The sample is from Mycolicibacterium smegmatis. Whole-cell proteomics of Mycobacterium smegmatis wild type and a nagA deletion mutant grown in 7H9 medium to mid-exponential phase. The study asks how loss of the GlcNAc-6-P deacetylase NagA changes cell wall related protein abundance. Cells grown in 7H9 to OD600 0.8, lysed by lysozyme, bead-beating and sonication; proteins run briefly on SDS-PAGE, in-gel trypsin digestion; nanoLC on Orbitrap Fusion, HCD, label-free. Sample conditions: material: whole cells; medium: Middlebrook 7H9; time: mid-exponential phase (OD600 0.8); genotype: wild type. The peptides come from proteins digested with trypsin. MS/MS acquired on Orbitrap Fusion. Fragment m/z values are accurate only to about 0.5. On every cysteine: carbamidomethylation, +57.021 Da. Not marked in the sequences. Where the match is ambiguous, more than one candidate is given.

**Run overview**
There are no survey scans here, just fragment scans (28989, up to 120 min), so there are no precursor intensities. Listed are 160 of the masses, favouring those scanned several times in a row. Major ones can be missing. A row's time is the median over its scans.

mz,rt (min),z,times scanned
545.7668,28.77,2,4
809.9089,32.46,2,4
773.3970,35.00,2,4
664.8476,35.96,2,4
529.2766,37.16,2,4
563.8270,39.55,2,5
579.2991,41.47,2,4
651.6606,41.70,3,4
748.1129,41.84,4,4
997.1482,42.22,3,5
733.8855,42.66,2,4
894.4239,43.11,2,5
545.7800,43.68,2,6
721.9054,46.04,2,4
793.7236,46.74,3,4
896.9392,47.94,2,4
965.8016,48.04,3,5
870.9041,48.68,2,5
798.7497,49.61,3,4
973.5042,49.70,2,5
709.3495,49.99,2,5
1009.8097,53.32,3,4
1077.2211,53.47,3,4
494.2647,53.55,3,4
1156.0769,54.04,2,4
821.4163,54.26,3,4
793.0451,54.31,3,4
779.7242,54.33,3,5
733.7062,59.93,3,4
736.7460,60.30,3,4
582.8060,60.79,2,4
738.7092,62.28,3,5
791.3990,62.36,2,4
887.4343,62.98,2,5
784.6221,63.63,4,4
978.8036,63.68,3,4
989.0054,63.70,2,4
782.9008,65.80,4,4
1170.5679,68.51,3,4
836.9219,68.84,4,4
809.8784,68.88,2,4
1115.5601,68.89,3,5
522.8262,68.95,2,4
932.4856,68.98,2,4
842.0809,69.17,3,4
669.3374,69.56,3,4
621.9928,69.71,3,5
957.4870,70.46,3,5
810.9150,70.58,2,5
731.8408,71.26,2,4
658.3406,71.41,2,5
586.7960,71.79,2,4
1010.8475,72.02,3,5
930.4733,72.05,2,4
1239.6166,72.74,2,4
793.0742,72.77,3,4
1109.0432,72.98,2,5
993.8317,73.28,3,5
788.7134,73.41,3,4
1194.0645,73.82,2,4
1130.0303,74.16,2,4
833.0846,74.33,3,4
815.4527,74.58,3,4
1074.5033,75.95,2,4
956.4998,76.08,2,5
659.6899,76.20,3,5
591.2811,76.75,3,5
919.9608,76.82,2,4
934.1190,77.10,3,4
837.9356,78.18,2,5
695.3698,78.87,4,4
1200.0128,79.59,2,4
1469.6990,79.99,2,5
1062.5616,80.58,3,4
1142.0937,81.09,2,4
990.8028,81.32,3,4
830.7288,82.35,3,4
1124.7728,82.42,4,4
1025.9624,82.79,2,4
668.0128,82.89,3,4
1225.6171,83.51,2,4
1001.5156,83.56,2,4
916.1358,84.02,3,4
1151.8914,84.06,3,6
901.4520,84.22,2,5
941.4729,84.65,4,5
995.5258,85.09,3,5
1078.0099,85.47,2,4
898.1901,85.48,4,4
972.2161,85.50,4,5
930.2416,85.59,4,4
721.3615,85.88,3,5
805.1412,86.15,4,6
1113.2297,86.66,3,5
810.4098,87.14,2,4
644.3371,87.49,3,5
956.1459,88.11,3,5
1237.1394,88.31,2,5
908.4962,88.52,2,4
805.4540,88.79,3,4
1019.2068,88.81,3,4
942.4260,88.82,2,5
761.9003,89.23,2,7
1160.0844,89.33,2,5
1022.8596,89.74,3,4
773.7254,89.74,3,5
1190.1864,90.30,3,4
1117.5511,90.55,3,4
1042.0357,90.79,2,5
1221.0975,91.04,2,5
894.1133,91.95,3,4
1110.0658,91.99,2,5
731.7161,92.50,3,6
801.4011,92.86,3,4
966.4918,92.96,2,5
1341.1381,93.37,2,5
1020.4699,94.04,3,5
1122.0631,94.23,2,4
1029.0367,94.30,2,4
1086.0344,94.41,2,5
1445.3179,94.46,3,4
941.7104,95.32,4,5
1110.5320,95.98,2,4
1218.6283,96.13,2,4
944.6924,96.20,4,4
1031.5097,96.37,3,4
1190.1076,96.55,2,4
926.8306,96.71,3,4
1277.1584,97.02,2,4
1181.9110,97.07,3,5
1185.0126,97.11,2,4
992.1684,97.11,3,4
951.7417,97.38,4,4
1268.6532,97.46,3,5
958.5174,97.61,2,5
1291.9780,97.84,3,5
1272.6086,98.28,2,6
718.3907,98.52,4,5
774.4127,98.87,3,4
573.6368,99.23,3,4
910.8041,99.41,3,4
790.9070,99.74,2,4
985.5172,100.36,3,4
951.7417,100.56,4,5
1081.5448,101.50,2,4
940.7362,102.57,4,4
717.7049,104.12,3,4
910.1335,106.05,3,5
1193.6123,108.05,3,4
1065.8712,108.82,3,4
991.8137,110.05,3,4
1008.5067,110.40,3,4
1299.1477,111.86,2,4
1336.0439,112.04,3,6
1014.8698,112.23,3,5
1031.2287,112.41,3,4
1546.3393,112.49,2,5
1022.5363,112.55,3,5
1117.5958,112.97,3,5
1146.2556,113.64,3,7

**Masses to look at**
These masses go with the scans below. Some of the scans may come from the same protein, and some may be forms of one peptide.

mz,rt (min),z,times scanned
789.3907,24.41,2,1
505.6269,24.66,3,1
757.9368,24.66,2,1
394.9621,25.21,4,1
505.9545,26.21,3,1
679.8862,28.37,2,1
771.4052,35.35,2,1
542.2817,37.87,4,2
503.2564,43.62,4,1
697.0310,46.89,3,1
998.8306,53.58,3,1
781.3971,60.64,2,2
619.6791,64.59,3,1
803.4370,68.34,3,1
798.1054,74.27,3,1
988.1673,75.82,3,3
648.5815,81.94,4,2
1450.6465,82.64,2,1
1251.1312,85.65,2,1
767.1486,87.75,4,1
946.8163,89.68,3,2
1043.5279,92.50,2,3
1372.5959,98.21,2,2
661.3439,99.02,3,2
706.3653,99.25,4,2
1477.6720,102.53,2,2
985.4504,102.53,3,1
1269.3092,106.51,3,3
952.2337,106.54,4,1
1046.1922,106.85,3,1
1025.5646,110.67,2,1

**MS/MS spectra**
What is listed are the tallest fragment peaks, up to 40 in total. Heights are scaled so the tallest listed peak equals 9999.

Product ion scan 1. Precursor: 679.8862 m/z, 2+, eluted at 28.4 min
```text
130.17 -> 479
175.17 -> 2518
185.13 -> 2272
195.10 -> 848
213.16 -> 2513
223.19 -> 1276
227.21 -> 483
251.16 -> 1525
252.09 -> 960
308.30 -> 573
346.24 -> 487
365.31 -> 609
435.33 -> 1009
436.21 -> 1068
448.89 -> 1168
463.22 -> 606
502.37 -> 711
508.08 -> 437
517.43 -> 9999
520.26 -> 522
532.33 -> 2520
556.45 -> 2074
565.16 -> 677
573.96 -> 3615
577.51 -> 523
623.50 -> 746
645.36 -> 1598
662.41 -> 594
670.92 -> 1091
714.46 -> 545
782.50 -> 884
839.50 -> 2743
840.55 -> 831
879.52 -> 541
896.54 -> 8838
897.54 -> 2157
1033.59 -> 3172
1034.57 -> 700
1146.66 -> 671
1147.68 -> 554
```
Top hit: LVLHGGHISVNGR (prob. 0.99)
From: Argininosuccinate synthase (argG, A0QYS6)
Matched peaks: [(175.17, "y1"), (185.13, "a2"), (195.10, "b2-H2O"), (213.16, "b2"), (308.30, "b3-H2O"), (346.24, "y3"), (435.33, "a4"), (448.89, "y9^2"), (463.22, "b4"), (502.37, "b5-H2O"), (517.43, "y10^2"), (520.26, "b5"), (532.33, "y5"), (573.96, "y11^2"), (577.51, "b6"), (623.50, "y12^2"), (645.36, "y6"), (670.92, "p-H2O^2"), (714.46, "b7"), (782.50, "y7"), (839.50, "y8"), (840.55, "y8 13C"), (879.52, "y9-NH3"), (896.54, "y9"), (897.54, "y9 13C"), (1033.59, "y10"), (1034.57, "y10 13C"), (1146.66, "y11"), (1147.68, "y11 13C")]

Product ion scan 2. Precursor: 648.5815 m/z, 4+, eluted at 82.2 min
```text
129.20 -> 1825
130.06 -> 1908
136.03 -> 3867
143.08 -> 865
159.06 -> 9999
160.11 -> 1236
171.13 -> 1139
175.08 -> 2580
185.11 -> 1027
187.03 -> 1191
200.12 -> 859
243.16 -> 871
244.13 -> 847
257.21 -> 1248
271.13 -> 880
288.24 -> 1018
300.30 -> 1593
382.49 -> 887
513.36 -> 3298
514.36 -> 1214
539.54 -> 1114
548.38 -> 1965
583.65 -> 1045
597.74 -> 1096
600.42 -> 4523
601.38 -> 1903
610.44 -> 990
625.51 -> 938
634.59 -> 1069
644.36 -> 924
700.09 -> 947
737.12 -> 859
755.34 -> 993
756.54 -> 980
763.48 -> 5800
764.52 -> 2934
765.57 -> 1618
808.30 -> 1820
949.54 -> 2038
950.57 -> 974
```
Top hit: HTDQKWGELVYDGLWYSPLKR (prob. 0.99)
From: Argininosuccinate synthase (argG, A0QYS6)
Matched peaks: [(136.03, "Y immonium"), (159.06, "W immonium"), (175.08, "y1"), (257.21, "y4^2"), (382.49, "y6^2"), (513.36, "y4"), (514.36, "y4 13C"), (548.38, "b9^2 or b14^3"), (597.74, "b10^2"), (600.42, "y5"), (601.38, "y5 13C"), (610.44, "b5 or b15^3"), (644.36, "p-H2O^4"), (737.12, "b12^2"), (763.48, "y6"), (764.52, "y6 13C"), (949.54, "y7"), (950.57, "y7 13C")]

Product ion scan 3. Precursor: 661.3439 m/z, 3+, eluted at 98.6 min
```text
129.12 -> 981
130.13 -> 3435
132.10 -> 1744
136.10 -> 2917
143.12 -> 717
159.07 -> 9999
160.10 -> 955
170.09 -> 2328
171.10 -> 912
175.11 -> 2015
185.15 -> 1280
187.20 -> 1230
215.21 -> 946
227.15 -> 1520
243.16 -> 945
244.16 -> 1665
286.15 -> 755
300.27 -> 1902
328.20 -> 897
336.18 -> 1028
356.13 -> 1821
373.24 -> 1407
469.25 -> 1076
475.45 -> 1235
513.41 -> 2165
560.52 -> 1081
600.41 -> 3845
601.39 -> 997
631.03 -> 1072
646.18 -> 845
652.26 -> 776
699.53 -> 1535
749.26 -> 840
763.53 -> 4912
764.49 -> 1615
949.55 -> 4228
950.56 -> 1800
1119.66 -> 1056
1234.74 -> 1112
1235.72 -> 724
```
Compared with scan 2, the neutral mass is about 609.29 Da lighter. Recurring here: that scan's y1, y4, y5, y6 and y7.
Top hit: WGELVYDGLWYSPLKR (prob. 0.99)
From: Argininosuccinate synthase (argG, A0QYS6)
Matched peaks: [(136.10, "Y immonium"), (143.12, "y2-H2O^2"), (159.07, "W immonium"), (175.11, "y1"), (187.20, "b3^2"), (227.15, "b2-NH3"), (244.16, "b2"), (286.15, "y2-NH3"), (373.24, "b3"), (475.45, "y7^2"), (513.41, "y4"), (560.52, "y9^2"), (600.41, "y5"), (601.39, "y5 13C"), (699.53, "y11^2"), (749.26, "y12^2"), (763.53, "y6"), (764.49, "y6 13C"), (949.55, "y7"), (950.56, "y7 13C"), (1119.66, "y9"), (1234.74, "y10"), (1235.72, "y10 13C")]

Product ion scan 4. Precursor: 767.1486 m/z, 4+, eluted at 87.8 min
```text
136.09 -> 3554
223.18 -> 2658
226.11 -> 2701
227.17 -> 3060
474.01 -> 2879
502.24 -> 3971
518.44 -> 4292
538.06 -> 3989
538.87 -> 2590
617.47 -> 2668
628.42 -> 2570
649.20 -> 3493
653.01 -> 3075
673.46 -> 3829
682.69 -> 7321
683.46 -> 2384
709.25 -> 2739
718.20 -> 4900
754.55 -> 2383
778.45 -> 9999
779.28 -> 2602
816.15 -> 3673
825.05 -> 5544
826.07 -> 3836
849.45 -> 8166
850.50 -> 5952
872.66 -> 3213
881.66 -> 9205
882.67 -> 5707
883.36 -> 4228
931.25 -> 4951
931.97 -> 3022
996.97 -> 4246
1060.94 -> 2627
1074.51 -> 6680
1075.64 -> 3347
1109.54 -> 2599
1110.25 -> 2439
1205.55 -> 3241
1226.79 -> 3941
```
Top hit: SREIYEAPGAMVLITAHTELEHVTLER (prob. 0.99)
From: Argininosuccinate synthase (argG, A0QYS6)
Matched peaks: [(136.09, "Y immonium"), (226.11, "b2-H2O"), (474.01, "b8^2"), (502.24, "b9^2"), (518.44, "y4"), (538.06, "b10^2"), (617.47, "y5"), (649.20, "b5"), (653.01, "b12^2"), (709.25, "b13^2"), (718.20, "y12^2"), (754.55, "y6"), (778.45, "b6"), (779.28, "b6 13C"), (825.05, "y14^2"), (849.45, "b7"), (881.66, "y15^2"), (883.36, "y7"), (931.25, "y16^2"), (996.97, "y17^2"), (1060.94, "y19^2"), (1074.51, "b10"), (1075.64, "b10 13C"), (1109.54, "y20^2"), (1205.55, "b11"), (1226.79, "y10")]

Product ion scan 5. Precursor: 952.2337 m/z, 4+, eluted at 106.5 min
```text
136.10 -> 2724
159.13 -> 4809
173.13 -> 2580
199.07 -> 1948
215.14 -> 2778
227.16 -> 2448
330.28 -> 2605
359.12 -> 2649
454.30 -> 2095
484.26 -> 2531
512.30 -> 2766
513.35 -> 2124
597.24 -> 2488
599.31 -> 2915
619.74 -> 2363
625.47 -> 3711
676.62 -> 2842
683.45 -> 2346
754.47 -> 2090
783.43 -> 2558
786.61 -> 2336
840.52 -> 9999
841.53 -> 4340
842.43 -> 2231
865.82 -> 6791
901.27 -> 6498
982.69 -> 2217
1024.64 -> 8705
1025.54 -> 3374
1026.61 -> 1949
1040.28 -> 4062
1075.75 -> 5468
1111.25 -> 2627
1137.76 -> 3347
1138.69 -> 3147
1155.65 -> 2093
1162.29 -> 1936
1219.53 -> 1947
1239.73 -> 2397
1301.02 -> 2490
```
Top hit: APETLLESSGGLTLDTAADYAGTGVDYLAIGALTHSVR (prob. 0.99)
From: Nicotinate-nucleotide pyrophosphorylase [carboxylating] (nadC, A0QX77)
Matched peaks: [(136.10, "Y immonium"), (512.30, "b5"), (599.31, "y5"), (625.47, "b6"), (754.47, "b7"), (783.43, "y7"), (786.61, "y15^2"), (840.52, "y8"), (865.82, "y17^2"), (901.27, "y18^2"), (982.69, "y19^2"), (1024.64, "y10"), (1025.54, "y10 13C"), (1040.28, "y20^2"), (1075.75, "y21^2"), (1111.25, "y22^2"), (1137.76, "y11"), (1155.65, "b12"), (1219.53, "y24^2")]

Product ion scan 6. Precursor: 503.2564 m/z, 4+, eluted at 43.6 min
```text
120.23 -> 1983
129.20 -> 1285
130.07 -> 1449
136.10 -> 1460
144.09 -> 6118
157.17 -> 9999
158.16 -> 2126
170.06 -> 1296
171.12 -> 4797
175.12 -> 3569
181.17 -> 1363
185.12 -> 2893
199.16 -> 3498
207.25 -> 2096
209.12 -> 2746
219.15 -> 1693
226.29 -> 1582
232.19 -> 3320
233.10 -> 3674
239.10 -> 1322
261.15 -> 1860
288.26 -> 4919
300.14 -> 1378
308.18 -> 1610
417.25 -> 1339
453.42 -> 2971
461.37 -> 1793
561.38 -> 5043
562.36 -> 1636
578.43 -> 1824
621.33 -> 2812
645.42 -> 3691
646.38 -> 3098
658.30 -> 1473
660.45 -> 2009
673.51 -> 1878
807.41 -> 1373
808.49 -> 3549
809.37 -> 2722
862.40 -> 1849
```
Top hit: ALESFVAHTQEHVSGEIR (prob. 0.90)
From: Argininosuccinate synthase (argG, A0QYS6)
Matched peaks: [(120.23, "F immonium"), (157.17, "a2 or y1-H2O"), (175.12, "y1"), (185.12, "b2"), (288.26, "y2"), (417.25, "y3"), (561.38, "y5"), (562.36, "y5 13C"), (578.43, "y10^2"), (660.45, "y6"), (673.51, "y12-H2O^2"), (862.40, "b16^2")]

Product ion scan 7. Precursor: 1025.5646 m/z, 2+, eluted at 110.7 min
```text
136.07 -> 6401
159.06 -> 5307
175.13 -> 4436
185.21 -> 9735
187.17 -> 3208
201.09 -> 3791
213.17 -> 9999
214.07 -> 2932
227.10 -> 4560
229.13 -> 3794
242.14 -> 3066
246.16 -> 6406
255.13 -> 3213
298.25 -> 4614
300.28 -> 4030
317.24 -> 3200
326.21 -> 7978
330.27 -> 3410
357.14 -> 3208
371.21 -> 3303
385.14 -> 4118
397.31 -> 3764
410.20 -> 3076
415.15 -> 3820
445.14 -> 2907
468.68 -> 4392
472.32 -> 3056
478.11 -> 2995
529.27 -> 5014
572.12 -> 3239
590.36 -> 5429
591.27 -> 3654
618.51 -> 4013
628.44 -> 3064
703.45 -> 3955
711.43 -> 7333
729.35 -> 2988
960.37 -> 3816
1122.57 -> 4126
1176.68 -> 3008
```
Top hit: VILAYSGGLDTSVAISWIGK (prob. 0.90)
From: Argininosuccinate synthase (argG, A0QYS6)
Matched peaks: [(136.07, "Y immonium"), (159.06, "W immonium"), (185.21, "a2"), (213.17, "b2"), (298.25, "a3"), (317.24, "y3"), (326.21, "b3"), (397.31, "b4"), (590.36, "y5"), (703.45, "y6"), (1176.68, "y11")]

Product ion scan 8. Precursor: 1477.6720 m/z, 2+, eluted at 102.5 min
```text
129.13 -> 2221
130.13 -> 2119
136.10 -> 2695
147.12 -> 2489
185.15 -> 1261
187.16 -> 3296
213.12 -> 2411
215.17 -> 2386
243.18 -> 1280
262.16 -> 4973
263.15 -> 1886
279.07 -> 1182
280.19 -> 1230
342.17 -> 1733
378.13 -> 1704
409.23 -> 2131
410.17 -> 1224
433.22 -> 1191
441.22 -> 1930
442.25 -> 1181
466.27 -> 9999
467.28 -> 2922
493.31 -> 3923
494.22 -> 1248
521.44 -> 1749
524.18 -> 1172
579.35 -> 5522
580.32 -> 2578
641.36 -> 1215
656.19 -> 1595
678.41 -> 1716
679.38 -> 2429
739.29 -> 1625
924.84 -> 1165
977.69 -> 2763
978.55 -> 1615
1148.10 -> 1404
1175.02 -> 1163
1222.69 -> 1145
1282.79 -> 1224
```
Top hit: DVYDYTEDPTVHWNTPDEVVIGFDK (prob. 0.90)
From: Argininosuccinate synthase (argG, A0QYS6)
Matched peaks: [(129.13, "y1-H2O"), (136.10, "Y immonium"), (147.12, "y1"), (187.16, "a2"), (215.17, "b2"), (262.16, "y2"), (378.13, "b3"), (409.23, "y3"), (466.27, "y4"), (467.28, "y4 13C"), (493.31, "b4"), (494.22, "b4 13C"), (579.35, "y5"), (580.32, "y5 13C"), (656.19, "b5"), (678.41, "y6"), (739.29, "b6-H2O"), (977.69, "y17^2"), (1222.69, "y21-H2O^2")]

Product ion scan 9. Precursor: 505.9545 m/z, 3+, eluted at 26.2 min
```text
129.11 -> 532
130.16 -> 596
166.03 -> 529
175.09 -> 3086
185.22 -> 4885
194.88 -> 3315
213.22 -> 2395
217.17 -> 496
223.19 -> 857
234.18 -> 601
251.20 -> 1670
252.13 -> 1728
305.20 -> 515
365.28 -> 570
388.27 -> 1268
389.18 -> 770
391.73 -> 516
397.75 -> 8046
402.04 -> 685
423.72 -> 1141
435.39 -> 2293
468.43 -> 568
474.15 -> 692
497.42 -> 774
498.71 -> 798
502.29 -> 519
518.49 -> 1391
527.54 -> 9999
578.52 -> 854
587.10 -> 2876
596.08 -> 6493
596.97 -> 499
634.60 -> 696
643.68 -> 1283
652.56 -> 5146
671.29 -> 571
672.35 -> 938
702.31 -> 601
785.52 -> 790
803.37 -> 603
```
Compared with scan 1, the neutral mass is about 157.08 Da heavier. Shared peaks include scan 1's b2 and y1. Moved by the same mass, divided by the ion's charge: that scan's y9^2 to 527.54 (y10^2 here), y10^2 to 596.08 (y11^2 here), y11^2 to 652.56 (y12^2 here).
Top hit: LVLHGGHISVN[+0.9840]GRR (prob. 0.98)
From: Argininosuccinate synthase (argG, A0QYS6)
Matched peaks: [(175.09, "y1"), (185.22, "a2"), (194.88, "y3^2"), (213.22, "b2"), (252.13, "y4^2"), (388.27, "y3"), (397.75, "y11^3"), (402.04, "y7^2"), (435.39, "y12^3 or a4"), (468.43, "y13^3"), (502.29, "b5-H2O"), (518.49, "y10-H2O^2"), (527.54, "y10^2"), (587.10, "y11-H2O^2"), (596.08, "y11^2"), (643.68, "y12-H2O^2 or y12-NH3^2"), (652.56, "y12^2"), (672.35, "y6-NH3")]

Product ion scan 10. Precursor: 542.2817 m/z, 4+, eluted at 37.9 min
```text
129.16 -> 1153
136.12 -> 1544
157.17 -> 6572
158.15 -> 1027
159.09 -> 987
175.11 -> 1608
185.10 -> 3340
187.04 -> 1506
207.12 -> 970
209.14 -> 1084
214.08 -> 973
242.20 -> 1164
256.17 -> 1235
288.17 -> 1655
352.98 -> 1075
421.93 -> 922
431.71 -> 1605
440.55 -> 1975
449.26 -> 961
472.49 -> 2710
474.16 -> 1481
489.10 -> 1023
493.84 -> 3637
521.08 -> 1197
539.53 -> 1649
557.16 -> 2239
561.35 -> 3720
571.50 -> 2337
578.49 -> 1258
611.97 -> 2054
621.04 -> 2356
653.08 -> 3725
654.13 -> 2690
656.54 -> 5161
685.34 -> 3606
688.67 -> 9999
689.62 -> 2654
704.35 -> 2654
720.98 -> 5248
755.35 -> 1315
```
Compared with scan 6, the neutral mass is about 156.10 Da heavier. Recurring here: scan 6's y1, y2, y5 and y10^2.
Top hit: RALESFVAHTQEHVSGEIR (prob. 0.99)
From: Argininosuccinate synthase (argG, A0QYS6)
Matched peaks: [(129.16, "a1"), (157.17, "y1-H2O"), (175.11, "y1"), (209.14, "y3^2"), (288.17, "y2"), (474.16, "y4"), (557.16, "b5 or b10^2"), (561.35, "y5"), (578.49, "y10^2"), (611.97, "b11-H2O^2"), (621.04, "b11^2"), (685.34, "b12^2"), (704.35, "b6")]

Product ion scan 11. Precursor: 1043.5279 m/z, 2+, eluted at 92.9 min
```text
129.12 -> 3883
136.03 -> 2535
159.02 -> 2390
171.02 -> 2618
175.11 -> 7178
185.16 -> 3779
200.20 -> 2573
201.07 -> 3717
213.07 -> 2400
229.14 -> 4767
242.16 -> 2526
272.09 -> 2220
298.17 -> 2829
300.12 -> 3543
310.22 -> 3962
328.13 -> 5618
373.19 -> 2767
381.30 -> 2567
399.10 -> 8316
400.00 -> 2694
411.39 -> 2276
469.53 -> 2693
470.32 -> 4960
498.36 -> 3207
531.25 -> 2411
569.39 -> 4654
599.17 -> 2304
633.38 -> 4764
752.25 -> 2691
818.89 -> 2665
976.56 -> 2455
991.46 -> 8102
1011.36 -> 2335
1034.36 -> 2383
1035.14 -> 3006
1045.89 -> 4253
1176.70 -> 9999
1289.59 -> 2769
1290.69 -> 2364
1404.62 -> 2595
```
Top hit: EVVAVAIDLGQGGEDMEVVR (prob. 0.99)
From: Argininosuccinate synthase (argG, A0QYS6)
Matched peaks: [(175.11, "y1"), (201.07, "a2"), (229.14, "b2"), (300.12, "a3"), (310.22, "b3-H2O"), (328.13, "b3"), (373.19, "y3"), (381.30, "b4-H2O"), (399.10, "b4"), (400.00, "b4 13C"), (470.32, "a5"), (498.36, "b5"), (569.39, "b6"), (633.38, "y5"), (991.46, "y9"), (1034.36, "p-H2O^2"), (1176.70, "y11"), (1289.59, "y12"), (1290.69, "y12 13C"), (1404.62, "y13")]

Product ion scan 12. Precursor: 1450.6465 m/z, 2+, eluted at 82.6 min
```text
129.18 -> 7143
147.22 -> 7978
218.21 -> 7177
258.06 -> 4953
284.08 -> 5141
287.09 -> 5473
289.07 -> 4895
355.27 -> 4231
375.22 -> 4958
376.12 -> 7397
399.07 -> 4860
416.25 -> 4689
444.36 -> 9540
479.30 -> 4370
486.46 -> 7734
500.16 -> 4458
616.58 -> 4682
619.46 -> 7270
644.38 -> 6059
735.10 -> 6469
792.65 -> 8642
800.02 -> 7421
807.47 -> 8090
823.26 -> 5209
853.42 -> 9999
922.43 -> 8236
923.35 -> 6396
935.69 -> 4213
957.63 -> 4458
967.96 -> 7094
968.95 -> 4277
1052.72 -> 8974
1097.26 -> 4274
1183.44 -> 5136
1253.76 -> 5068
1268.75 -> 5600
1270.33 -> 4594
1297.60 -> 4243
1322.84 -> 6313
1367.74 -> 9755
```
Top hit: RSAESLYDFNLATYDEGDSFDQSAAK (prob. 0.99)
From: Argininosuccinate synthase (argG, A0QYS6)
Matched peaks: [(129.18, "a1 or y1-H2O"), (147.22, "y1"), (218.21, "y2"), (287.09, "a3"), (289.07, "y3"), (376.12, "y4"), (444.36, "b4"), (619.46, "y6"), (644.38, "b6"), (735.10, "b13^2"), (807.47, "b7"), (853.42, "y8"), (922.43, "b8"), (1183.44, "b10"), (1367.74, "b12")]

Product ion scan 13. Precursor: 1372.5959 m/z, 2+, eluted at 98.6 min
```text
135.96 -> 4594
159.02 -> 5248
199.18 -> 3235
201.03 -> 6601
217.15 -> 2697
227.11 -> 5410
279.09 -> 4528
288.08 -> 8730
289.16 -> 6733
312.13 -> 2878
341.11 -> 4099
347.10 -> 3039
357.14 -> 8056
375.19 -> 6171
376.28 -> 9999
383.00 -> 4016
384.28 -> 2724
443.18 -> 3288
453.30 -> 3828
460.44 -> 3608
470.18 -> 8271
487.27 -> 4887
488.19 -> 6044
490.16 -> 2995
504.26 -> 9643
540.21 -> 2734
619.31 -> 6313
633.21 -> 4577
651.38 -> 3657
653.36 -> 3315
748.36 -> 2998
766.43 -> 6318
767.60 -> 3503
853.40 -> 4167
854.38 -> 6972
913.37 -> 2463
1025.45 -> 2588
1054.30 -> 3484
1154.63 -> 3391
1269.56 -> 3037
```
Against scan 12, this peptide measures about 156.10 Da lighter. Recurring here: that scan's y4, y6 and y8. Shifted by that mass: scan 12's b4 to 288.08 (b3 here), b6 to 488.19 (b5 here), b7 to 651.38 (b6 here).
Top hit: SAESLYDFNLATYDEGDSFDQSAAK (prob. 0.99)
From: Argininosuccinate synthase (argG, A0QYS6)
Matched peaks: [(135.96, "Y immonium"), (159.02, "b2"), (288.08, "b3"), (357.14, "b4-H2O"), (375.19, "b4"), (376.28, "y4"), (470.18, "b5-H2O"), (488.19, "b5"), (504.26, "y5"), (619.31, "y6"), (633.21, "b6-H2O"), (651.38, "b6"), (748.36, "b7-H2O or y7-H2O"), (766.43, "y7 or b7"), (853.40, "y8"), (913.37, "b8"), (1025.45, "y10"), (1154.63, "y11"), (1269.56, "y12")]

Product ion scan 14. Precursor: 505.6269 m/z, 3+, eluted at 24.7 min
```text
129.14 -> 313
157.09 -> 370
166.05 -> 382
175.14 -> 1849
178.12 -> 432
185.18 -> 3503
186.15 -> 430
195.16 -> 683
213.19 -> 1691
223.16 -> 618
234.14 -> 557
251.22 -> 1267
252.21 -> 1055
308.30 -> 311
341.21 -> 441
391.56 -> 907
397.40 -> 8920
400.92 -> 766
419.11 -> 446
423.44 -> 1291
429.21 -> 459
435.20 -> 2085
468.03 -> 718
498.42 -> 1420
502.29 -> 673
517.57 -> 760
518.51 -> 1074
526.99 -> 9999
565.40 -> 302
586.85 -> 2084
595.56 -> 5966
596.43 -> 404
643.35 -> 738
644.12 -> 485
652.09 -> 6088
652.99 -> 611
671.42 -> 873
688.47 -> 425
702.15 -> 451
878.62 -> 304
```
Against scan 9, this peptide measures about 0.98 Da lighter. Recurring here: scan 9's b2, y1, y11^3 and y12^2.
Top hit: LVLHGGHISVNGRR (prob. 0.99)
From: Argininosuccinate synthase (argG, A0QYS6)
Matched peaks: [(157.09, "y1-H2O"), (175.14, "y1"), (185.18, "a2"), (213.19, "b2"), (308.30, "b3-H2O"), (391.56, "y11-H2O^3 or y11-NH3^3"), (397.40, "y11^3"), (435.20, "y12^3 or a4"), (498.42, "y9^2 or b10-H2O^2"), (526.99, "y10^2"), (595.56, "y11^2"), (652.09, "y12^2"), (688.47, "y6")]

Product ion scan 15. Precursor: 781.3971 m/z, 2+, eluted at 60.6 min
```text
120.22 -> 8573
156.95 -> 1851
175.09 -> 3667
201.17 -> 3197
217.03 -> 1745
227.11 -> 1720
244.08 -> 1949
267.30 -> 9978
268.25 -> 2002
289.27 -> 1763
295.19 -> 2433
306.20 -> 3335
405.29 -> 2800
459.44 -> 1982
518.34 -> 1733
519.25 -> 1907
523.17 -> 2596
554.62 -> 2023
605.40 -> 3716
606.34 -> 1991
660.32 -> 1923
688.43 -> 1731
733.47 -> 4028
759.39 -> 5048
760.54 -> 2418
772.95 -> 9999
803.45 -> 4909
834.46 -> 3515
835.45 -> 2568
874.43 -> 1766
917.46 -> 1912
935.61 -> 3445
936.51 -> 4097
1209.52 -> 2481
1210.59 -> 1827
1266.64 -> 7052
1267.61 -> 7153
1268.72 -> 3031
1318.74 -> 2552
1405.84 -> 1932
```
Top hit: RSPFSIDQNVWGR (prob. 0.99)
From: Argininosuccinate synthase (argG, A0QYS6)
Matched peaks: [(120.22, "F immonium"), (156.95, "y1-H2O"), (175.09, "y1"), (227.11, "b2-NH3"), (244.08, "b2"), (660.32, "y11^2 or a6"), (688.43, "b6"), (759.39, "y6"), (760.54, "y6 13C"), (803.45, "b7"), (874.43, "y7"), (1318.74, "y11"), (1405.84, "y12")]

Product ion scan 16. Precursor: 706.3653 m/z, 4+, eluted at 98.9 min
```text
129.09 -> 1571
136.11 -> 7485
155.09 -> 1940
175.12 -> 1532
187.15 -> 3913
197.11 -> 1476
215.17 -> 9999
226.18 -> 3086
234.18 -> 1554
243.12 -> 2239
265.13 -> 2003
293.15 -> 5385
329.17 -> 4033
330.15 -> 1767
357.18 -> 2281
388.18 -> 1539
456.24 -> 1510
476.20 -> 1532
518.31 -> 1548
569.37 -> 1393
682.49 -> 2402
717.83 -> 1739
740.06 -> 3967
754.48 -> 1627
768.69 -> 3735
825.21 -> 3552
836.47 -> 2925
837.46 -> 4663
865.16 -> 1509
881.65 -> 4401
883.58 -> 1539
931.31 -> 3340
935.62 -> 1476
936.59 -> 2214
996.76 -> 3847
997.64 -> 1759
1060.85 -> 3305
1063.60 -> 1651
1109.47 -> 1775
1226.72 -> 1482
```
Relative to scan 4, this peptide measures about 243.13 Da lighter. The peaks in common include that scan's y7, y10, y12^2, y14^2, y15^2, y16^2, y19^2 and y20^2.
Top hit: EIYEAPGAMVLITAHTELEHVTLER (prob. 0.99)
From: Argininosuccinate synthase (argG, A0QYS6)
Matched peaks: [(136.11, "Y immonium"), (175.12, "y1"), (215.17, "a2"), (243.12, "b2"), (388.18, "b3-H2O"), (518.31, "y4"), (682.49, "y11^2 or y18-H2O^3"), (717.83, "y12^2"), (740.06, "y20^3"), (754.48, "y6"), (768.69, "y13^2"), (825.21, "y14^2"), (881.65, "y15^2"), (883.58, "y7"), (931.31, "y16^2"), (996.76, "y17^2 or y8"), (1060.85, "y19^2"), (1109.47, "y20^2"), (1226.72, "y10")]

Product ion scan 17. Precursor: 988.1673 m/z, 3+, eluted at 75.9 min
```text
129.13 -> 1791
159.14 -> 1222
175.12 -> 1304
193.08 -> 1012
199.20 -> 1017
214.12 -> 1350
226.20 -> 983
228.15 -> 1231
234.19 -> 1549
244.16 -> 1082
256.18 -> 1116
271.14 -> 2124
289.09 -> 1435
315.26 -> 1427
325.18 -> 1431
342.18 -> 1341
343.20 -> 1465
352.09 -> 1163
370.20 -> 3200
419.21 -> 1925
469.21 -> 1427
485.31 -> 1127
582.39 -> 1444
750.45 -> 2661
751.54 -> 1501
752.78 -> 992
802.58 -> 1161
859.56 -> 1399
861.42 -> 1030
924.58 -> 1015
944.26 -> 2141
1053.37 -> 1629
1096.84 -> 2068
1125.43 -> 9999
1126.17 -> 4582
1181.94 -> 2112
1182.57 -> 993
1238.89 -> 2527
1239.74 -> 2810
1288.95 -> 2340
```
Top hit: GSGSVVNIGSMSGIIVNRPQMQPAYNASK (prob. 0.90)
From: Sorbitol utilization protein SOU2 (MSMEG_3604, A0QYB9)
Matched peaks: [(129.13, "y1-H2O"), (234.19, "y2"), (271.14, "b4-H2O"), (289.09, "b4"), (370.20, "b5-H2O"), (419.21, "y4"), (469.21, "b6-H2O"), (582.39, "y5"), (750.45, "y7"), (751.54, "y7 13C"), (802.58, "y14^2"), (861.42, "y8-NH3"), (944.26, "y17^2"), (1053.37, "y19^2"), (1096.84, "y20^2"), (1125.43, "y21^2"), (1181.94, "y22^2"), (1238.89, "y23^2")]

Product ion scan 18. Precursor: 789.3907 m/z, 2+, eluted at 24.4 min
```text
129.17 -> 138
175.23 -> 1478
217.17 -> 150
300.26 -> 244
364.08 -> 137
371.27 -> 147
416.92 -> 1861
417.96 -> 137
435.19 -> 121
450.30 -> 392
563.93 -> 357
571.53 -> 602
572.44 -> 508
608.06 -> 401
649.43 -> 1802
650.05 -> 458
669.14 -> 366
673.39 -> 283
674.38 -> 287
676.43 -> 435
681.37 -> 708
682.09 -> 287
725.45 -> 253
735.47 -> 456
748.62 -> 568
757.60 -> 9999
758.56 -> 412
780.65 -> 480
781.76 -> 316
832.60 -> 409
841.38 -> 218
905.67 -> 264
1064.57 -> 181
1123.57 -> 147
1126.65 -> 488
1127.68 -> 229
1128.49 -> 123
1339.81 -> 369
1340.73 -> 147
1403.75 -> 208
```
Top hit: TDM[+15.9949]APVDRPEFKR (prob. 0.99)
From: Sorbitol utilization protein SOU2 (MSMEG_3604, A0QYB9)
Matched peaks: [(175.23, "y1"), (217.17, "b2"), (364.08, "b3"), (416.92, "y6^2"), (435.19, "b4"), (450.30, "y3"), (608.06, "y10^2"), (676.43, "y5"), (681.37, "y11^2"), (780.65, "p-H2O^2"), (832.60, "y6"), (1126.65, "y9-NH3"), (1127.68, "y9-NH3 13C"), (1403.75, "b12")]

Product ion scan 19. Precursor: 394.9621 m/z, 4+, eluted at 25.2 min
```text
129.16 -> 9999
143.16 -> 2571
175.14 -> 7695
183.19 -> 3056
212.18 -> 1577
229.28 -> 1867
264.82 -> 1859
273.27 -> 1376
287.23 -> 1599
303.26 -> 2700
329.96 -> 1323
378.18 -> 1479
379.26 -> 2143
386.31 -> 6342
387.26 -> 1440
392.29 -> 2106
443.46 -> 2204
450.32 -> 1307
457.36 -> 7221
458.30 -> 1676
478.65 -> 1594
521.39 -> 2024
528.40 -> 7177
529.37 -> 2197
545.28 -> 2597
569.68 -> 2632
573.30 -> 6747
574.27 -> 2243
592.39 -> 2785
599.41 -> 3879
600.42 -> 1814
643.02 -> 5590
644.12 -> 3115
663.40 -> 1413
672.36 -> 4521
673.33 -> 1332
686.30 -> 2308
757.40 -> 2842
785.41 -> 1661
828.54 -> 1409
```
Top hit: MGDVFKALADPTRR (prob. 0.95)
From: Transcriptional regulator, ArsR family (MSMEI_5529, I7GFM0)
Matched peaks: [(175.14, "y1"), (450.32, "y8^2"), (573.30, "b11^2"), (828.54, "y7")]

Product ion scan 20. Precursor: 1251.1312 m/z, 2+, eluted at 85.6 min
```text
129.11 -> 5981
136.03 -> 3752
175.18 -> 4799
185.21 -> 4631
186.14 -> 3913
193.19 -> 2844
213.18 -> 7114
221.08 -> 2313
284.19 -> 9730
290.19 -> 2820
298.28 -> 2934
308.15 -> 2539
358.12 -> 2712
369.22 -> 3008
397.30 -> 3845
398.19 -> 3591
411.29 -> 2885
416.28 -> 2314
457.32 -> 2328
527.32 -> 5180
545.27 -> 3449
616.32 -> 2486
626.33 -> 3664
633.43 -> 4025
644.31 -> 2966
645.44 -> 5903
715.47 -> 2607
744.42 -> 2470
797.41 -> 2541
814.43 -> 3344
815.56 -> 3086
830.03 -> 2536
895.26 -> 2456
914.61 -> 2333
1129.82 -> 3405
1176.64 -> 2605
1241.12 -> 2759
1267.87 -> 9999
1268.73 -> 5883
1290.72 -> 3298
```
Relative to scan 11, this peptide measures about 415.21 Da heavier. Shared peaks include scan 11's y1, y5 and y11. Moved by the same mass: scan 11's b2 to 644.31 (b6 here), b4 to 814.43 (b8 here).
Top hit: ETGKEVVAVAIDLGQGGEDMEVVR (prob. 0.90)
From: Argininosuccinate synthase (argG, A0QYS6)
Matched peaks: [(175.18, "y1"), (213.18, "b2-H2O"), (416.28, "b4"), (527.32, "b5-H2O"), (545.27, "b5"), (616.32, "a6 or y5-NH3"), (626.33, "b6-H2O"), (633.43, "y5"), (644.31, "b6"), (645.44, "y12^2"), (715.47, "a7"), (797.41, "b8-NH3"), (814.43, "b8"), (1176.64, "y11")]

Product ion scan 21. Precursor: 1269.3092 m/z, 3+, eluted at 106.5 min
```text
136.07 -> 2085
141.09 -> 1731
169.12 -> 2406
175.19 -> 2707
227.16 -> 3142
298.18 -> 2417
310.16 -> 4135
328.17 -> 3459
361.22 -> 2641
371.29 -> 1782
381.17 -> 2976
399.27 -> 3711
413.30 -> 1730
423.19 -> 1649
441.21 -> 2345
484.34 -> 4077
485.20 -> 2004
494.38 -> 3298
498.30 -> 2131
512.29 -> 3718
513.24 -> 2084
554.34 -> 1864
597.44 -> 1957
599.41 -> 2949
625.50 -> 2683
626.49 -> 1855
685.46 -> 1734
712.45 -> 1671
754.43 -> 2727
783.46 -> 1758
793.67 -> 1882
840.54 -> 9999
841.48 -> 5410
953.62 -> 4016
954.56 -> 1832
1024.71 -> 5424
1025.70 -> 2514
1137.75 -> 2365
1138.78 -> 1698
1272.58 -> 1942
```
The same neutral mass as scan 5, at another charge and at about the same time. The peaks in common include that scan's b5, b6, b7, y5, y7, y8, y10 and y11.
Top hit: APETLLESSGGLTLDTAADYAGTGVDYLAIGALTHSVR (prob. 0.90)
From: Nicotinate-nucleotide pyrophosphorylase [carboxylating] (nadC, A0QX77)
Matched peaks: [(136.07, "Y immonium"), (141.09, "a2"), (169.12, "b2"), (175.19, "y1"), (298.18, "b3"), (361.22, "y3"), (371.29, "a4"), (381.17, "b4-H2O"), (399.27, "b4"), (494.38, "b5-H2O"), (498.30, "y4"), (512.29, "b5"), (597.44, "a6"), (599.41, "y5"), (625.50, "b6"), (685.46, "b14^2"), (712.45, "y6"), (754.43, "b7"), (783.46, "y7"), (793.67, "b16^2"), (840.54, "y8"), (953.62, "y9"), (954.56, "y9 13C"), (1024.71, "y10"), (1025.70, "y10 13C"), (1137.75, "y11"), (1138.78, "y11 13C")]

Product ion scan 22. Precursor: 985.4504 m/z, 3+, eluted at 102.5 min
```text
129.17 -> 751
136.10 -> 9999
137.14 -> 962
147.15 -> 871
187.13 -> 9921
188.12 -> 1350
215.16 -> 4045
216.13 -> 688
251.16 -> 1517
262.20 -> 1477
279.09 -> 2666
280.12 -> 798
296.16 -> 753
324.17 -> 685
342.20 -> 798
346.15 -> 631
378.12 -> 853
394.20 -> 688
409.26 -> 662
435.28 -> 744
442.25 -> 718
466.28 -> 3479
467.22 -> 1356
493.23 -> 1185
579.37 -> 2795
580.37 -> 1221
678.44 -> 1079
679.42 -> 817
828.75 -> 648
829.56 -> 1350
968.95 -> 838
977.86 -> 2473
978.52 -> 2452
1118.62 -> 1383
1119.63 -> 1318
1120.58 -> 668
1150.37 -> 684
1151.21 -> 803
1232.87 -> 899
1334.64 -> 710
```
The same neutral mass as scan 8, at another charge and at about the same time. Recurring here: that scan's b4, y1, y2, y3, y4, y5, y6 and y17^2.
Top hit: DVYDYTEDPTVHWNTPDEVVIGFDK (prob. 0.99)
From: Argininosuccinate synthase (argG, A0QYS6)
Matched peaks: [(129.17, "y1-H2O"), (136.10, "Y immonium"), (147.15, "y1"), (187.13, "a2"), (215.16, "b2"), (262.20, "y2"), (378.12, "b3"), (409.26, "y3"), (466.28, "y4"), (467.22, "y4 13C"), (493.23, "b4"), (579.37, "y5"), (580.37, "y5 13C"), (678.44, "y6"), (977.86, "y17^2"), (1118.62, "y10"), (1150.37, "y20^2")]

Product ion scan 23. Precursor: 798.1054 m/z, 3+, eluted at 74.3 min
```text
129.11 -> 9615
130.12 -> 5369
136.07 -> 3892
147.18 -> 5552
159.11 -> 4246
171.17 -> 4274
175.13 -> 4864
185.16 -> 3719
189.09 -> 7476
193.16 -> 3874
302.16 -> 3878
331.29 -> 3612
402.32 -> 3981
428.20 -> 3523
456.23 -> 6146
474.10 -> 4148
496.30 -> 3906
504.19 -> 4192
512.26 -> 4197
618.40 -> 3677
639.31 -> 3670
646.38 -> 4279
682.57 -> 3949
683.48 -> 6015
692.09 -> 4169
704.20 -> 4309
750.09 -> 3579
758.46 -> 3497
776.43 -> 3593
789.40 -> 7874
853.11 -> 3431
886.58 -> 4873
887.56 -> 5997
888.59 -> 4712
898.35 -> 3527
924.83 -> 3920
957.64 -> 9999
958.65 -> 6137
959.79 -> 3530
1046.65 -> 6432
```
Top hit: MGLGDAALIKDNHVAAAGSVVAALK (prob. 0.99)
From: Nicotinate-nucleotide pyrophosphorylase [carboxylating] (nadC, A0QX77)
Matched peaks: [(129.11, "y1-H2O"), (147.18, "y1"), (189.09, "b2"), (302.16, "b3"), (331.29, "y3"), (402.32, "y4"), (456.23, "b5-H2O"), (776.43, "y16^2"), (789.40, "b16^2"), (886.58, "y10"), (924.83, "y19^2"), (957.64, "y11"), (958.65, "y11 13C")]

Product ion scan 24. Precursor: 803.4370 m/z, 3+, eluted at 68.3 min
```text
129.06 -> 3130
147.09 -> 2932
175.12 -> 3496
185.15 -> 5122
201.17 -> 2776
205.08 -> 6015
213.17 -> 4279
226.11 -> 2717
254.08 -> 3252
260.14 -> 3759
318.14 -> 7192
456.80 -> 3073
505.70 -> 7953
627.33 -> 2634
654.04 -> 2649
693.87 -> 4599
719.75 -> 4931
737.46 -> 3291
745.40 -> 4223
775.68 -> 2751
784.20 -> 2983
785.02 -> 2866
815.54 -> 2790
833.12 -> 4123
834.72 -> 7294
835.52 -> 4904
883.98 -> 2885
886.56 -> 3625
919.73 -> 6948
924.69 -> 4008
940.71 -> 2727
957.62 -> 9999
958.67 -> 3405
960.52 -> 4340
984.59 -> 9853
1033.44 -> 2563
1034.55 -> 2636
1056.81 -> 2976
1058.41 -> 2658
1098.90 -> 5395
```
Compared with scan 23, this peptide measures about 15.99 Da heavier. Recurring here: scan 23's y1, y10, y11 and y19^2. Shifted by that mass: scan 23's b2 to 205.08, b3 to 318.14.
Top hit: M[+15.9949]GLGDAALIKDNHVAAAGSVVAALK (prob. 0.99)
From: Nicotinate-nucleotide pyrophosphorylase [carboxylating] (nadC, A0QX77)
Matched peaks: [(147.09, "y1"), (205.08, "b2"), (260.14, "y2"), (318.14, "b3"), (745.40, "b8"), (775.68, "y16^2"), (815.54, "y9"), (833.12, "b17^2"), (886.56, "y10"), (924.69, "y19^2"), (957.62, "y11"), (958.67, "y11 13C"), (960.52, "y20^2"), (1056.81, "y12")]

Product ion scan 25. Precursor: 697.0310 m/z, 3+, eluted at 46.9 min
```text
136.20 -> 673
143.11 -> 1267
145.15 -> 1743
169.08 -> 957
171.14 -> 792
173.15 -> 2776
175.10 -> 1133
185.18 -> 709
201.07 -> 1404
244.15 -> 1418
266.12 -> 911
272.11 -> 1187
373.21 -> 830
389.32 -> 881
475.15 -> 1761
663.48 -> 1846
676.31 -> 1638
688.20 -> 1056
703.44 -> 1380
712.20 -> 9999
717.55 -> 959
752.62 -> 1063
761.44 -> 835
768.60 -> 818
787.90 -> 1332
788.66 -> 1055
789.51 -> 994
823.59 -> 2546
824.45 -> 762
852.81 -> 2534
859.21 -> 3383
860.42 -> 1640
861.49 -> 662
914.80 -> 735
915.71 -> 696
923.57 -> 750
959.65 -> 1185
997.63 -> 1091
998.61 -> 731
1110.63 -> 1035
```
Top hit: TAAEAAAAGHQLHAITADITR (prob. 0.99)
From: Sorbitol utilization protein SOU2 (MSMEG_3604, A0QYB9)
Matched peaks: [(145.15, "a2"), (173.15, "b2"), (175.10, "y1"), (244.15, "b3"), (373.21, "b4"), (389.32, "y3"), (663.48, "y20^3"), (676.31, "y6"), (688.20, "y12^2"), (752.62, "y14^2"), (787.90, "y15^2"), (823.59, "y16^2"), (859.21, "y17^2"), (923.57, "y18^2"), (997.63, "y9"), (998.61, "y9 13C"), (1110.63, "y10")]

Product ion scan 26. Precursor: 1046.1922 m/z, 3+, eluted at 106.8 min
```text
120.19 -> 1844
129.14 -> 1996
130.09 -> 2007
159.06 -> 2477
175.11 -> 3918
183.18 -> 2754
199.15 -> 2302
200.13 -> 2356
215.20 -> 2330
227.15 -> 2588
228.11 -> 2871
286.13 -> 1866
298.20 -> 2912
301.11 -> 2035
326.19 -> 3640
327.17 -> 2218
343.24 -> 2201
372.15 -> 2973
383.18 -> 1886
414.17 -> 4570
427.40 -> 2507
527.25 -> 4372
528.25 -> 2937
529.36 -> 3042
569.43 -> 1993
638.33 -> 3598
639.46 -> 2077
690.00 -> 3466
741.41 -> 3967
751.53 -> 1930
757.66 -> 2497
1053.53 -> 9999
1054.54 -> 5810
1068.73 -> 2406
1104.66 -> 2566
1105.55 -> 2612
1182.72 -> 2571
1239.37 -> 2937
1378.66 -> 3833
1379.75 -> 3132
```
Top hit: INPEALGNM[+15.9949]LSAFVAITPLDPSQPDDAPAR (prob. 0.90)
From: Leucine-responsive regulatory protein (MSMEG_1763, A0QT97)
Matched peaks: [(120.19, "F immonium"), (175.11, "y1"), (200.13, "a2"), (228.11, "b2"), (326.19, "y3-NH3"), (343.24, "y3"), (414.17, "y4"), (527.25, "y10^2"), (529.36, "y5"), (638.33, "b6"), (690.00, "y13^2"), (741.41, "y7"), (1053.53, "y10"), (1054.54, "y10 13C"), (1378.66, "y13"), (1379.75, "y13 13C")]

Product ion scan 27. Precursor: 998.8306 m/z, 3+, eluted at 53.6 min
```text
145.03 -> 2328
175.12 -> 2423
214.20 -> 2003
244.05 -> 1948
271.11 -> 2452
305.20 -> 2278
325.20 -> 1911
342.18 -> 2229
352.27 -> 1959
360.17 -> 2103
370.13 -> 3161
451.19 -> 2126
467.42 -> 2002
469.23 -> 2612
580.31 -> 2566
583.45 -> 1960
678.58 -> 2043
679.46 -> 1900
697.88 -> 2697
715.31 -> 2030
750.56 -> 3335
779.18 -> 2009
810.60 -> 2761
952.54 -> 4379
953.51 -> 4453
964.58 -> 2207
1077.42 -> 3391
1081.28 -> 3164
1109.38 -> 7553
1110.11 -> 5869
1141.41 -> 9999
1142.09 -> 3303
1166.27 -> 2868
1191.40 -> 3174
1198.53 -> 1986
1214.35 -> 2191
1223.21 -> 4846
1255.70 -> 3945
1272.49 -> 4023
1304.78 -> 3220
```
Top hit: GSGSVVNIGSM[+15.9949]SGIIVNRPQM[+15.9949]QPAYNASK (prob. 0.60) / other (prob. 0.40)
From: Sorbitol utilization protein SOU2 (MSMEG_3604, A0QYB9), if the peptide is right
Matched peaks: [(145.03, "b2"), (271.11, "b4-H2O"), (305.20, "y3"), (360.17, "a5"), (370.13, "b5-H2O"), (469.23, "b6-H2O"), (750.56, "y7"), (810.60, "y14^2"), (1141.41, "y21^2"), (1198.53, "b24-H2O^2 or b24-NH3^2")]

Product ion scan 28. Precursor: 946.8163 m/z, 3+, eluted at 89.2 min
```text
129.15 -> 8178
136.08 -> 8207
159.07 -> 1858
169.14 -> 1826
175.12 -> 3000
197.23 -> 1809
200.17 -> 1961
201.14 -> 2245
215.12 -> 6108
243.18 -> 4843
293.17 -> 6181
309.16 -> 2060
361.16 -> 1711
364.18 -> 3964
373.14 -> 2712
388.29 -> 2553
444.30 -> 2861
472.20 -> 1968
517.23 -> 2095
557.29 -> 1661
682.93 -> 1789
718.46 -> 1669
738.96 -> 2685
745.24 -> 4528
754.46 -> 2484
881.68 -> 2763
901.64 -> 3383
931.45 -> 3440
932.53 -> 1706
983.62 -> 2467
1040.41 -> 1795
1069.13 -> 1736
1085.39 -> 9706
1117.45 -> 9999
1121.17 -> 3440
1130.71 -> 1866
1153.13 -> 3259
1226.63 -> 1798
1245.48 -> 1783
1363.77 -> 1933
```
Compared with scan 16, the neutral mass is about 15.99 Da heavier. Shared peaks include scan 16's b2, y1, y6, y10, y15^2 and y16^2. Shifted by that mass, divided by the ion's charge: that scan's y20^2 to 1117.45, y20^3 to 745.24.
Top hit: EIYEAPGAM[+15.9949]VLITAHTELEHVTLER (prob. 0.90)
From: Argininosuccinate synthase (argG, A0QYS6)
Matched peaks: [(136.08, "Y immonium"), (175.12, "y1"), (215.12, "a2"), (243.18, "b2"), (309.16, "y5^2"), (388.29, "b3-H2O"), (517.23, "b4-H2O"), (745.24, "y20^3"), (754.46, "y6"), (881.68, "y15^2"), (931.45, "y16^2"), (1040.41, "y18^2"), (1117.45, "y20^2"), (1226.63, "y10"), (1363.77, "y11")]

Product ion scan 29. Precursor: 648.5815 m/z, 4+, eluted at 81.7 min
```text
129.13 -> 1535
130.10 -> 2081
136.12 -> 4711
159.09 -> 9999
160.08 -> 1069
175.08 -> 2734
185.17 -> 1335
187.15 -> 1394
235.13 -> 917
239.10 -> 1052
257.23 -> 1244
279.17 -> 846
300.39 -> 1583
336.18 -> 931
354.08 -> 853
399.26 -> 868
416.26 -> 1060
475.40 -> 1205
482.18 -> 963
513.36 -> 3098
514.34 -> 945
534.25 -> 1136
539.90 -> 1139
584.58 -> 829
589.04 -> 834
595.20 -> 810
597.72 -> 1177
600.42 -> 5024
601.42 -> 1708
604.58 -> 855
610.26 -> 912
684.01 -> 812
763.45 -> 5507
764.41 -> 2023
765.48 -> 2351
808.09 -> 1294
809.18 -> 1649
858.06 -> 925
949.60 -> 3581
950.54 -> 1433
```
The same precursor as scan 2. The peaks in common include scan 2's b10^2, y1, y4, y4^2, y5, y6 and y7.
Top hit: HTDQKWGELVYDGLWYSPLKR (prob. 0.99)
From: Argininosuccinate synthase (argG, A0QYS6)
Matched peaks: [(136.12, "Y immonium"), (159.09, "W immonium"), (175.08, "y1"), (239.10, "b2"), (257.23, "y4^2"), (336.18, "b3-H2O"), (354.08, "b3"), (416.26, "y3"), (475.40, "y7^2"), (482.18, "b4"), (513.36, "y4"), (514.34, "y4 13C"), (589.04, "b10-H2O^2"), (597.72, "b10^2"), (600.42, "y5"), (601.42, "y5 13C"), (610.26, "b5"), (763.45, "y6"), (764.41, "y6 13C"), (765.48, "b13^2"), (949.60, "y7"), (950.54, "y7 13C")]

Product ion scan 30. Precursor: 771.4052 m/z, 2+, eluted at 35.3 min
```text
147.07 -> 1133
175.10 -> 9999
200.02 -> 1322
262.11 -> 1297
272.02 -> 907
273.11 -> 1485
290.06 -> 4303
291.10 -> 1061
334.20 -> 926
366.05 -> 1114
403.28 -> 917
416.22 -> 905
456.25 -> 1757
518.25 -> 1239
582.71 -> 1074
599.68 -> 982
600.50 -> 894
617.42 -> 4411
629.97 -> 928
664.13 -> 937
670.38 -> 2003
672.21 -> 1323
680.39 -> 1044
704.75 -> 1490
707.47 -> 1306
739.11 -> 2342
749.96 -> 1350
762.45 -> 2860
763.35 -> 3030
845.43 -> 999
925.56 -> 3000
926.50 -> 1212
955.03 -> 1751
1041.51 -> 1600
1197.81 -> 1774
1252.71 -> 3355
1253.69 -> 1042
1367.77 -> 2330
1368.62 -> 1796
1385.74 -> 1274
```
Top hit: AGAQGVGRLDVVEDR (prob. 0.99)
From: Argininosuccinate synthase (argG, A0QYS6)
Matched peaks: [(175.10, "y1"), (200.02, "b3"), (272.02, "y2-H2O"), (273.11, "y2-NH3"), (290.06, "y2"), (456.25, "a6"), (518.25, "y4"), (617.42, "y5"), (672.21, "y12^2"), (680.39, "b8-NH3"), (707.47, "y13^2"), (762.45, "p-H2O^2"), (763.35, "p-NH3^2"), (845.43, "y7"), (925.56, "b10"), (926.50, "b10 13C"), (1041.51, "y9-NH3"), (1252.71, "b13"), (1253.69, "b13 13C"), (1367.77, "b14"), (1368.62, "b14 13C")]

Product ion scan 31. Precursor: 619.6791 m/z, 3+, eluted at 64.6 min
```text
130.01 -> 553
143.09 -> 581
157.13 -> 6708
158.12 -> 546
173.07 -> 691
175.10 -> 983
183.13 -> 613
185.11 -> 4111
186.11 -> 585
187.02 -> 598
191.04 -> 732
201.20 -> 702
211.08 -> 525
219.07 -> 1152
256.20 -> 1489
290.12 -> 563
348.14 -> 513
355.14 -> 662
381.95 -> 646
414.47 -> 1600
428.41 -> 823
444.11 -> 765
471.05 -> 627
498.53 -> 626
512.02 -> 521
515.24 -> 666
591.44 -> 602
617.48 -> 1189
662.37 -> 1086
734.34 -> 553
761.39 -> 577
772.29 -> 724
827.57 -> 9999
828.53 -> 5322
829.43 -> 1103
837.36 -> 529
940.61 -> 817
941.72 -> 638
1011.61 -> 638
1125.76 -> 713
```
Top hit: AIAFAEENAIPINVTKR (prob. 0.99)
From: Argininosuccinate synthase (argG, A0QYS6)
Matched peaks: [(157.13, "a2 or y1-H2O"), (175.10, "y1"), (185.11, "b2"), (256.20, "b3"), (414.47, "y7^2"), (471.05, "y8^2"), (617.48, "y5"), (827.57, "y7"), (828.53, "y7 13C"), (940.61, "y8"), (1011.61, "y9"), (1125.76, "y10")]

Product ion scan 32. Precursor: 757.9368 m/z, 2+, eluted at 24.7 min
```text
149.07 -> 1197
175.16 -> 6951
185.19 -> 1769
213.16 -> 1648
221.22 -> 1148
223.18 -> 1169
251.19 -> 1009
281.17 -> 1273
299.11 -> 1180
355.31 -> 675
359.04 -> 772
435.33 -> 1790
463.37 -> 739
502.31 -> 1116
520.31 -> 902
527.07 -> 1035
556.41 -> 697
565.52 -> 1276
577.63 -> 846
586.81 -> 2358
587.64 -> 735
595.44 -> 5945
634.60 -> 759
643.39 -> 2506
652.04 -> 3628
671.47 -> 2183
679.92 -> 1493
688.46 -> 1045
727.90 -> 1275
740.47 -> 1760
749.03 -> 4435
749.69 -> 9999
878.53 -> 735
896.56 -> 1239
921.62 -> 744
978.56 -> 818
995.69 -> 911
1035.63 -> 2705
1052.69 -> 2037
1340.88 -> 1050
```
Same neutral mass as scan 14, in a different charge state and at about the same time. Recurring here: scan 14's b2, y1, y6, y10^2, y11^2 and y12^2.
Top hit: LVLHGGHISVNGRR (prob. 0.99)
From: Argininosuccinate synthase (argG, A0QYS6)
Matched peaks: [(175.16, "y1"), (185.19, "a2"), (213.16, "b2"), (435.33, "a4"), (463.37, "b4"), (502.31, "y4 or b5-H2O"), (520.31, "b5"), (527.07, "y10^2"), (595.44, "y11^2"), (652.04, "y12^2"), (688.46, "y6"), (749.03, "p-H2O^2"), (896.56, "b9-H2O"), (921.62, "y8-NH3"), (978.56, "y9-NH3"), (995.69, "y9 or b10-H2O"), (1035.63, "y10-NH3"), (1052.69, "y10"), (1340.88, "b13")]

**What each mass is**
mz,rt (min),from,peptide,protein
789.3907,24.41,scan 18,TDM[+15.9949]APVDRPEFKR,Sorbitol utilization protein SOU2 (A0QYB9)
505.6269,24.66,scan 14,LVLHGGHISVNGRR,argG
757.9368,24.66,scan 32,LVLHGGHISVNGRR,argG
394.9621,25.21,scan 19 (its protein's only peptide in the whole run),MGDVFKALADPTRR,"Transcriptional regulator, ArsR family (I7GFM0) (rests on one peptide)"
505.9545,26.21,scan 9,LVLHGGHISVN[+0.9840]GRR,argG
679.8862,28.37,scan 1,LVLHGGHISVNGR,argG
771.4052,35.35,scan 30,AGAQGVGRLDVVEDR,argG
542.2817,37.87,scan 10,RALESFVAHTQEHVSGEIR,argG
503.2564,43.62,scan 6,ALESFVAHTQEHVSGEIR,argG
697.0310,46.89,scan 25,TAAEAAAAGHQLHAITADITR,Sorbitol utilization protein SOU2 (A0QYB9)
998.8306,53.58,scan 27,GSGSVVNIGSM[+15.9949]SGIIVNRPQM[+15.9949]QPAYNASK (uncertain),"Sorbitol utilization protein SOU2 (A0QYB9), if the peptide is right"
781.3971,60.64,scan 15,RSPFSIDQNVWGR,argG
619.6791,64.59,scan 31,AIAFAEENAIPINVTKR,argG
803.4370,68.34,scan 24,M[+15.9949]GLGDAALIKDNHVAAAGSVVAALK,nadC
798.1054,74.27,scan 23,MGLGDAALIKDNHVAAAGSVVAALK,nadC
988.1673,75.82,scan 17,GSGSVVNIGSMSGIIVNRPQMQPAYNASK,Sorbitol utilization protein SOU2 (A0QYB9)
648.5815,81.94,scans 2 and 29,HTDQKWGELVYDGLWYSPLKR,argG
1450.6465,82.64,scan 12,RSAESLYDFNLATYDEGDSFDQSAAK,argG
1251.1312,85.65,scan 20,ETGKEVVAVAIDLGQGGEDMEVVR,argG
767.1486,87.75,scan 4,SREIYEAPGAMVLITAHTELEHVTLER,argG
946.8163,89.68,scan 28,EIYEAPGAM[+15.9949]VLITAHTELEHVTLER,argG
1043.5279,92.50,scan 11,EVVAVAIDLGQGGEDMEVVR,argG
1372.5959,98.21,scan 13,SAESLYDFNLATYDEGDSFDQSAAK,argG
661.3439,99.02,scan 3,WGELVYDGLWYSPLKR,argG
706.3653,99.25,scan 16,EIYEAPGAMVLITAHTELEHVTLER,argG
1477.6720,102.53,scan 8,DVYDYTEDPTVHWNTPDEVVIGFDK,argG
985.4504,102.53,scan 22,DVYDYTEDPTVHWNTPDEVVIGFDK,argG
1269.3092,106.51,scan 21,APETLLESSGGLTLDTAADYAGTGVDYLAIGALTHSVR,nadC
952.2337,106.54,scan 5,APETLLESSGGLTLDTAADYAGTGVDYLAIGALTHSVR,nadC
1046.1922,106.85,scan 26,INPEALGNM[+15.9949]LSAFVAITPLDPSQPDDAPAR,Leucine-responsive regulatory protein (A0QT97)
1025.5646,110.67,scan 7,VILAYSGGLDTSVAISWIGK,argG

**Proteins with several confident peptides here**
- Scans 1, 2, 3, 4, 6, 7, 8, 9, 10, 11, 12, 13, 14, 15, 16, 20, 22, 28, 29, 30, 31 and 32: 17 peptides of Argininosuccinate synthase (argG, A0QYS6). These scans cover residues 5-48, 155-183, 200-224, 248-262, 268-294 and 302-379 of its 399 residues.
- Scans 5, 21, 23 and 24: 2 peptides of Nicotinate-nucleotide pyrophosphorylase [carboxylating] (nadC, A0QX77). These scans cover residues 166-190 and 243-280 of its 288 residues.
- Scans 17, 18 and 25: 3 peptides of Sorbitol utilization protein SOU2 (MSMEG_3604, A0QYB9). These scans cover residues 51-71, 138-166 and 197-209 of its 255 residues. Scan 27 may belong here too.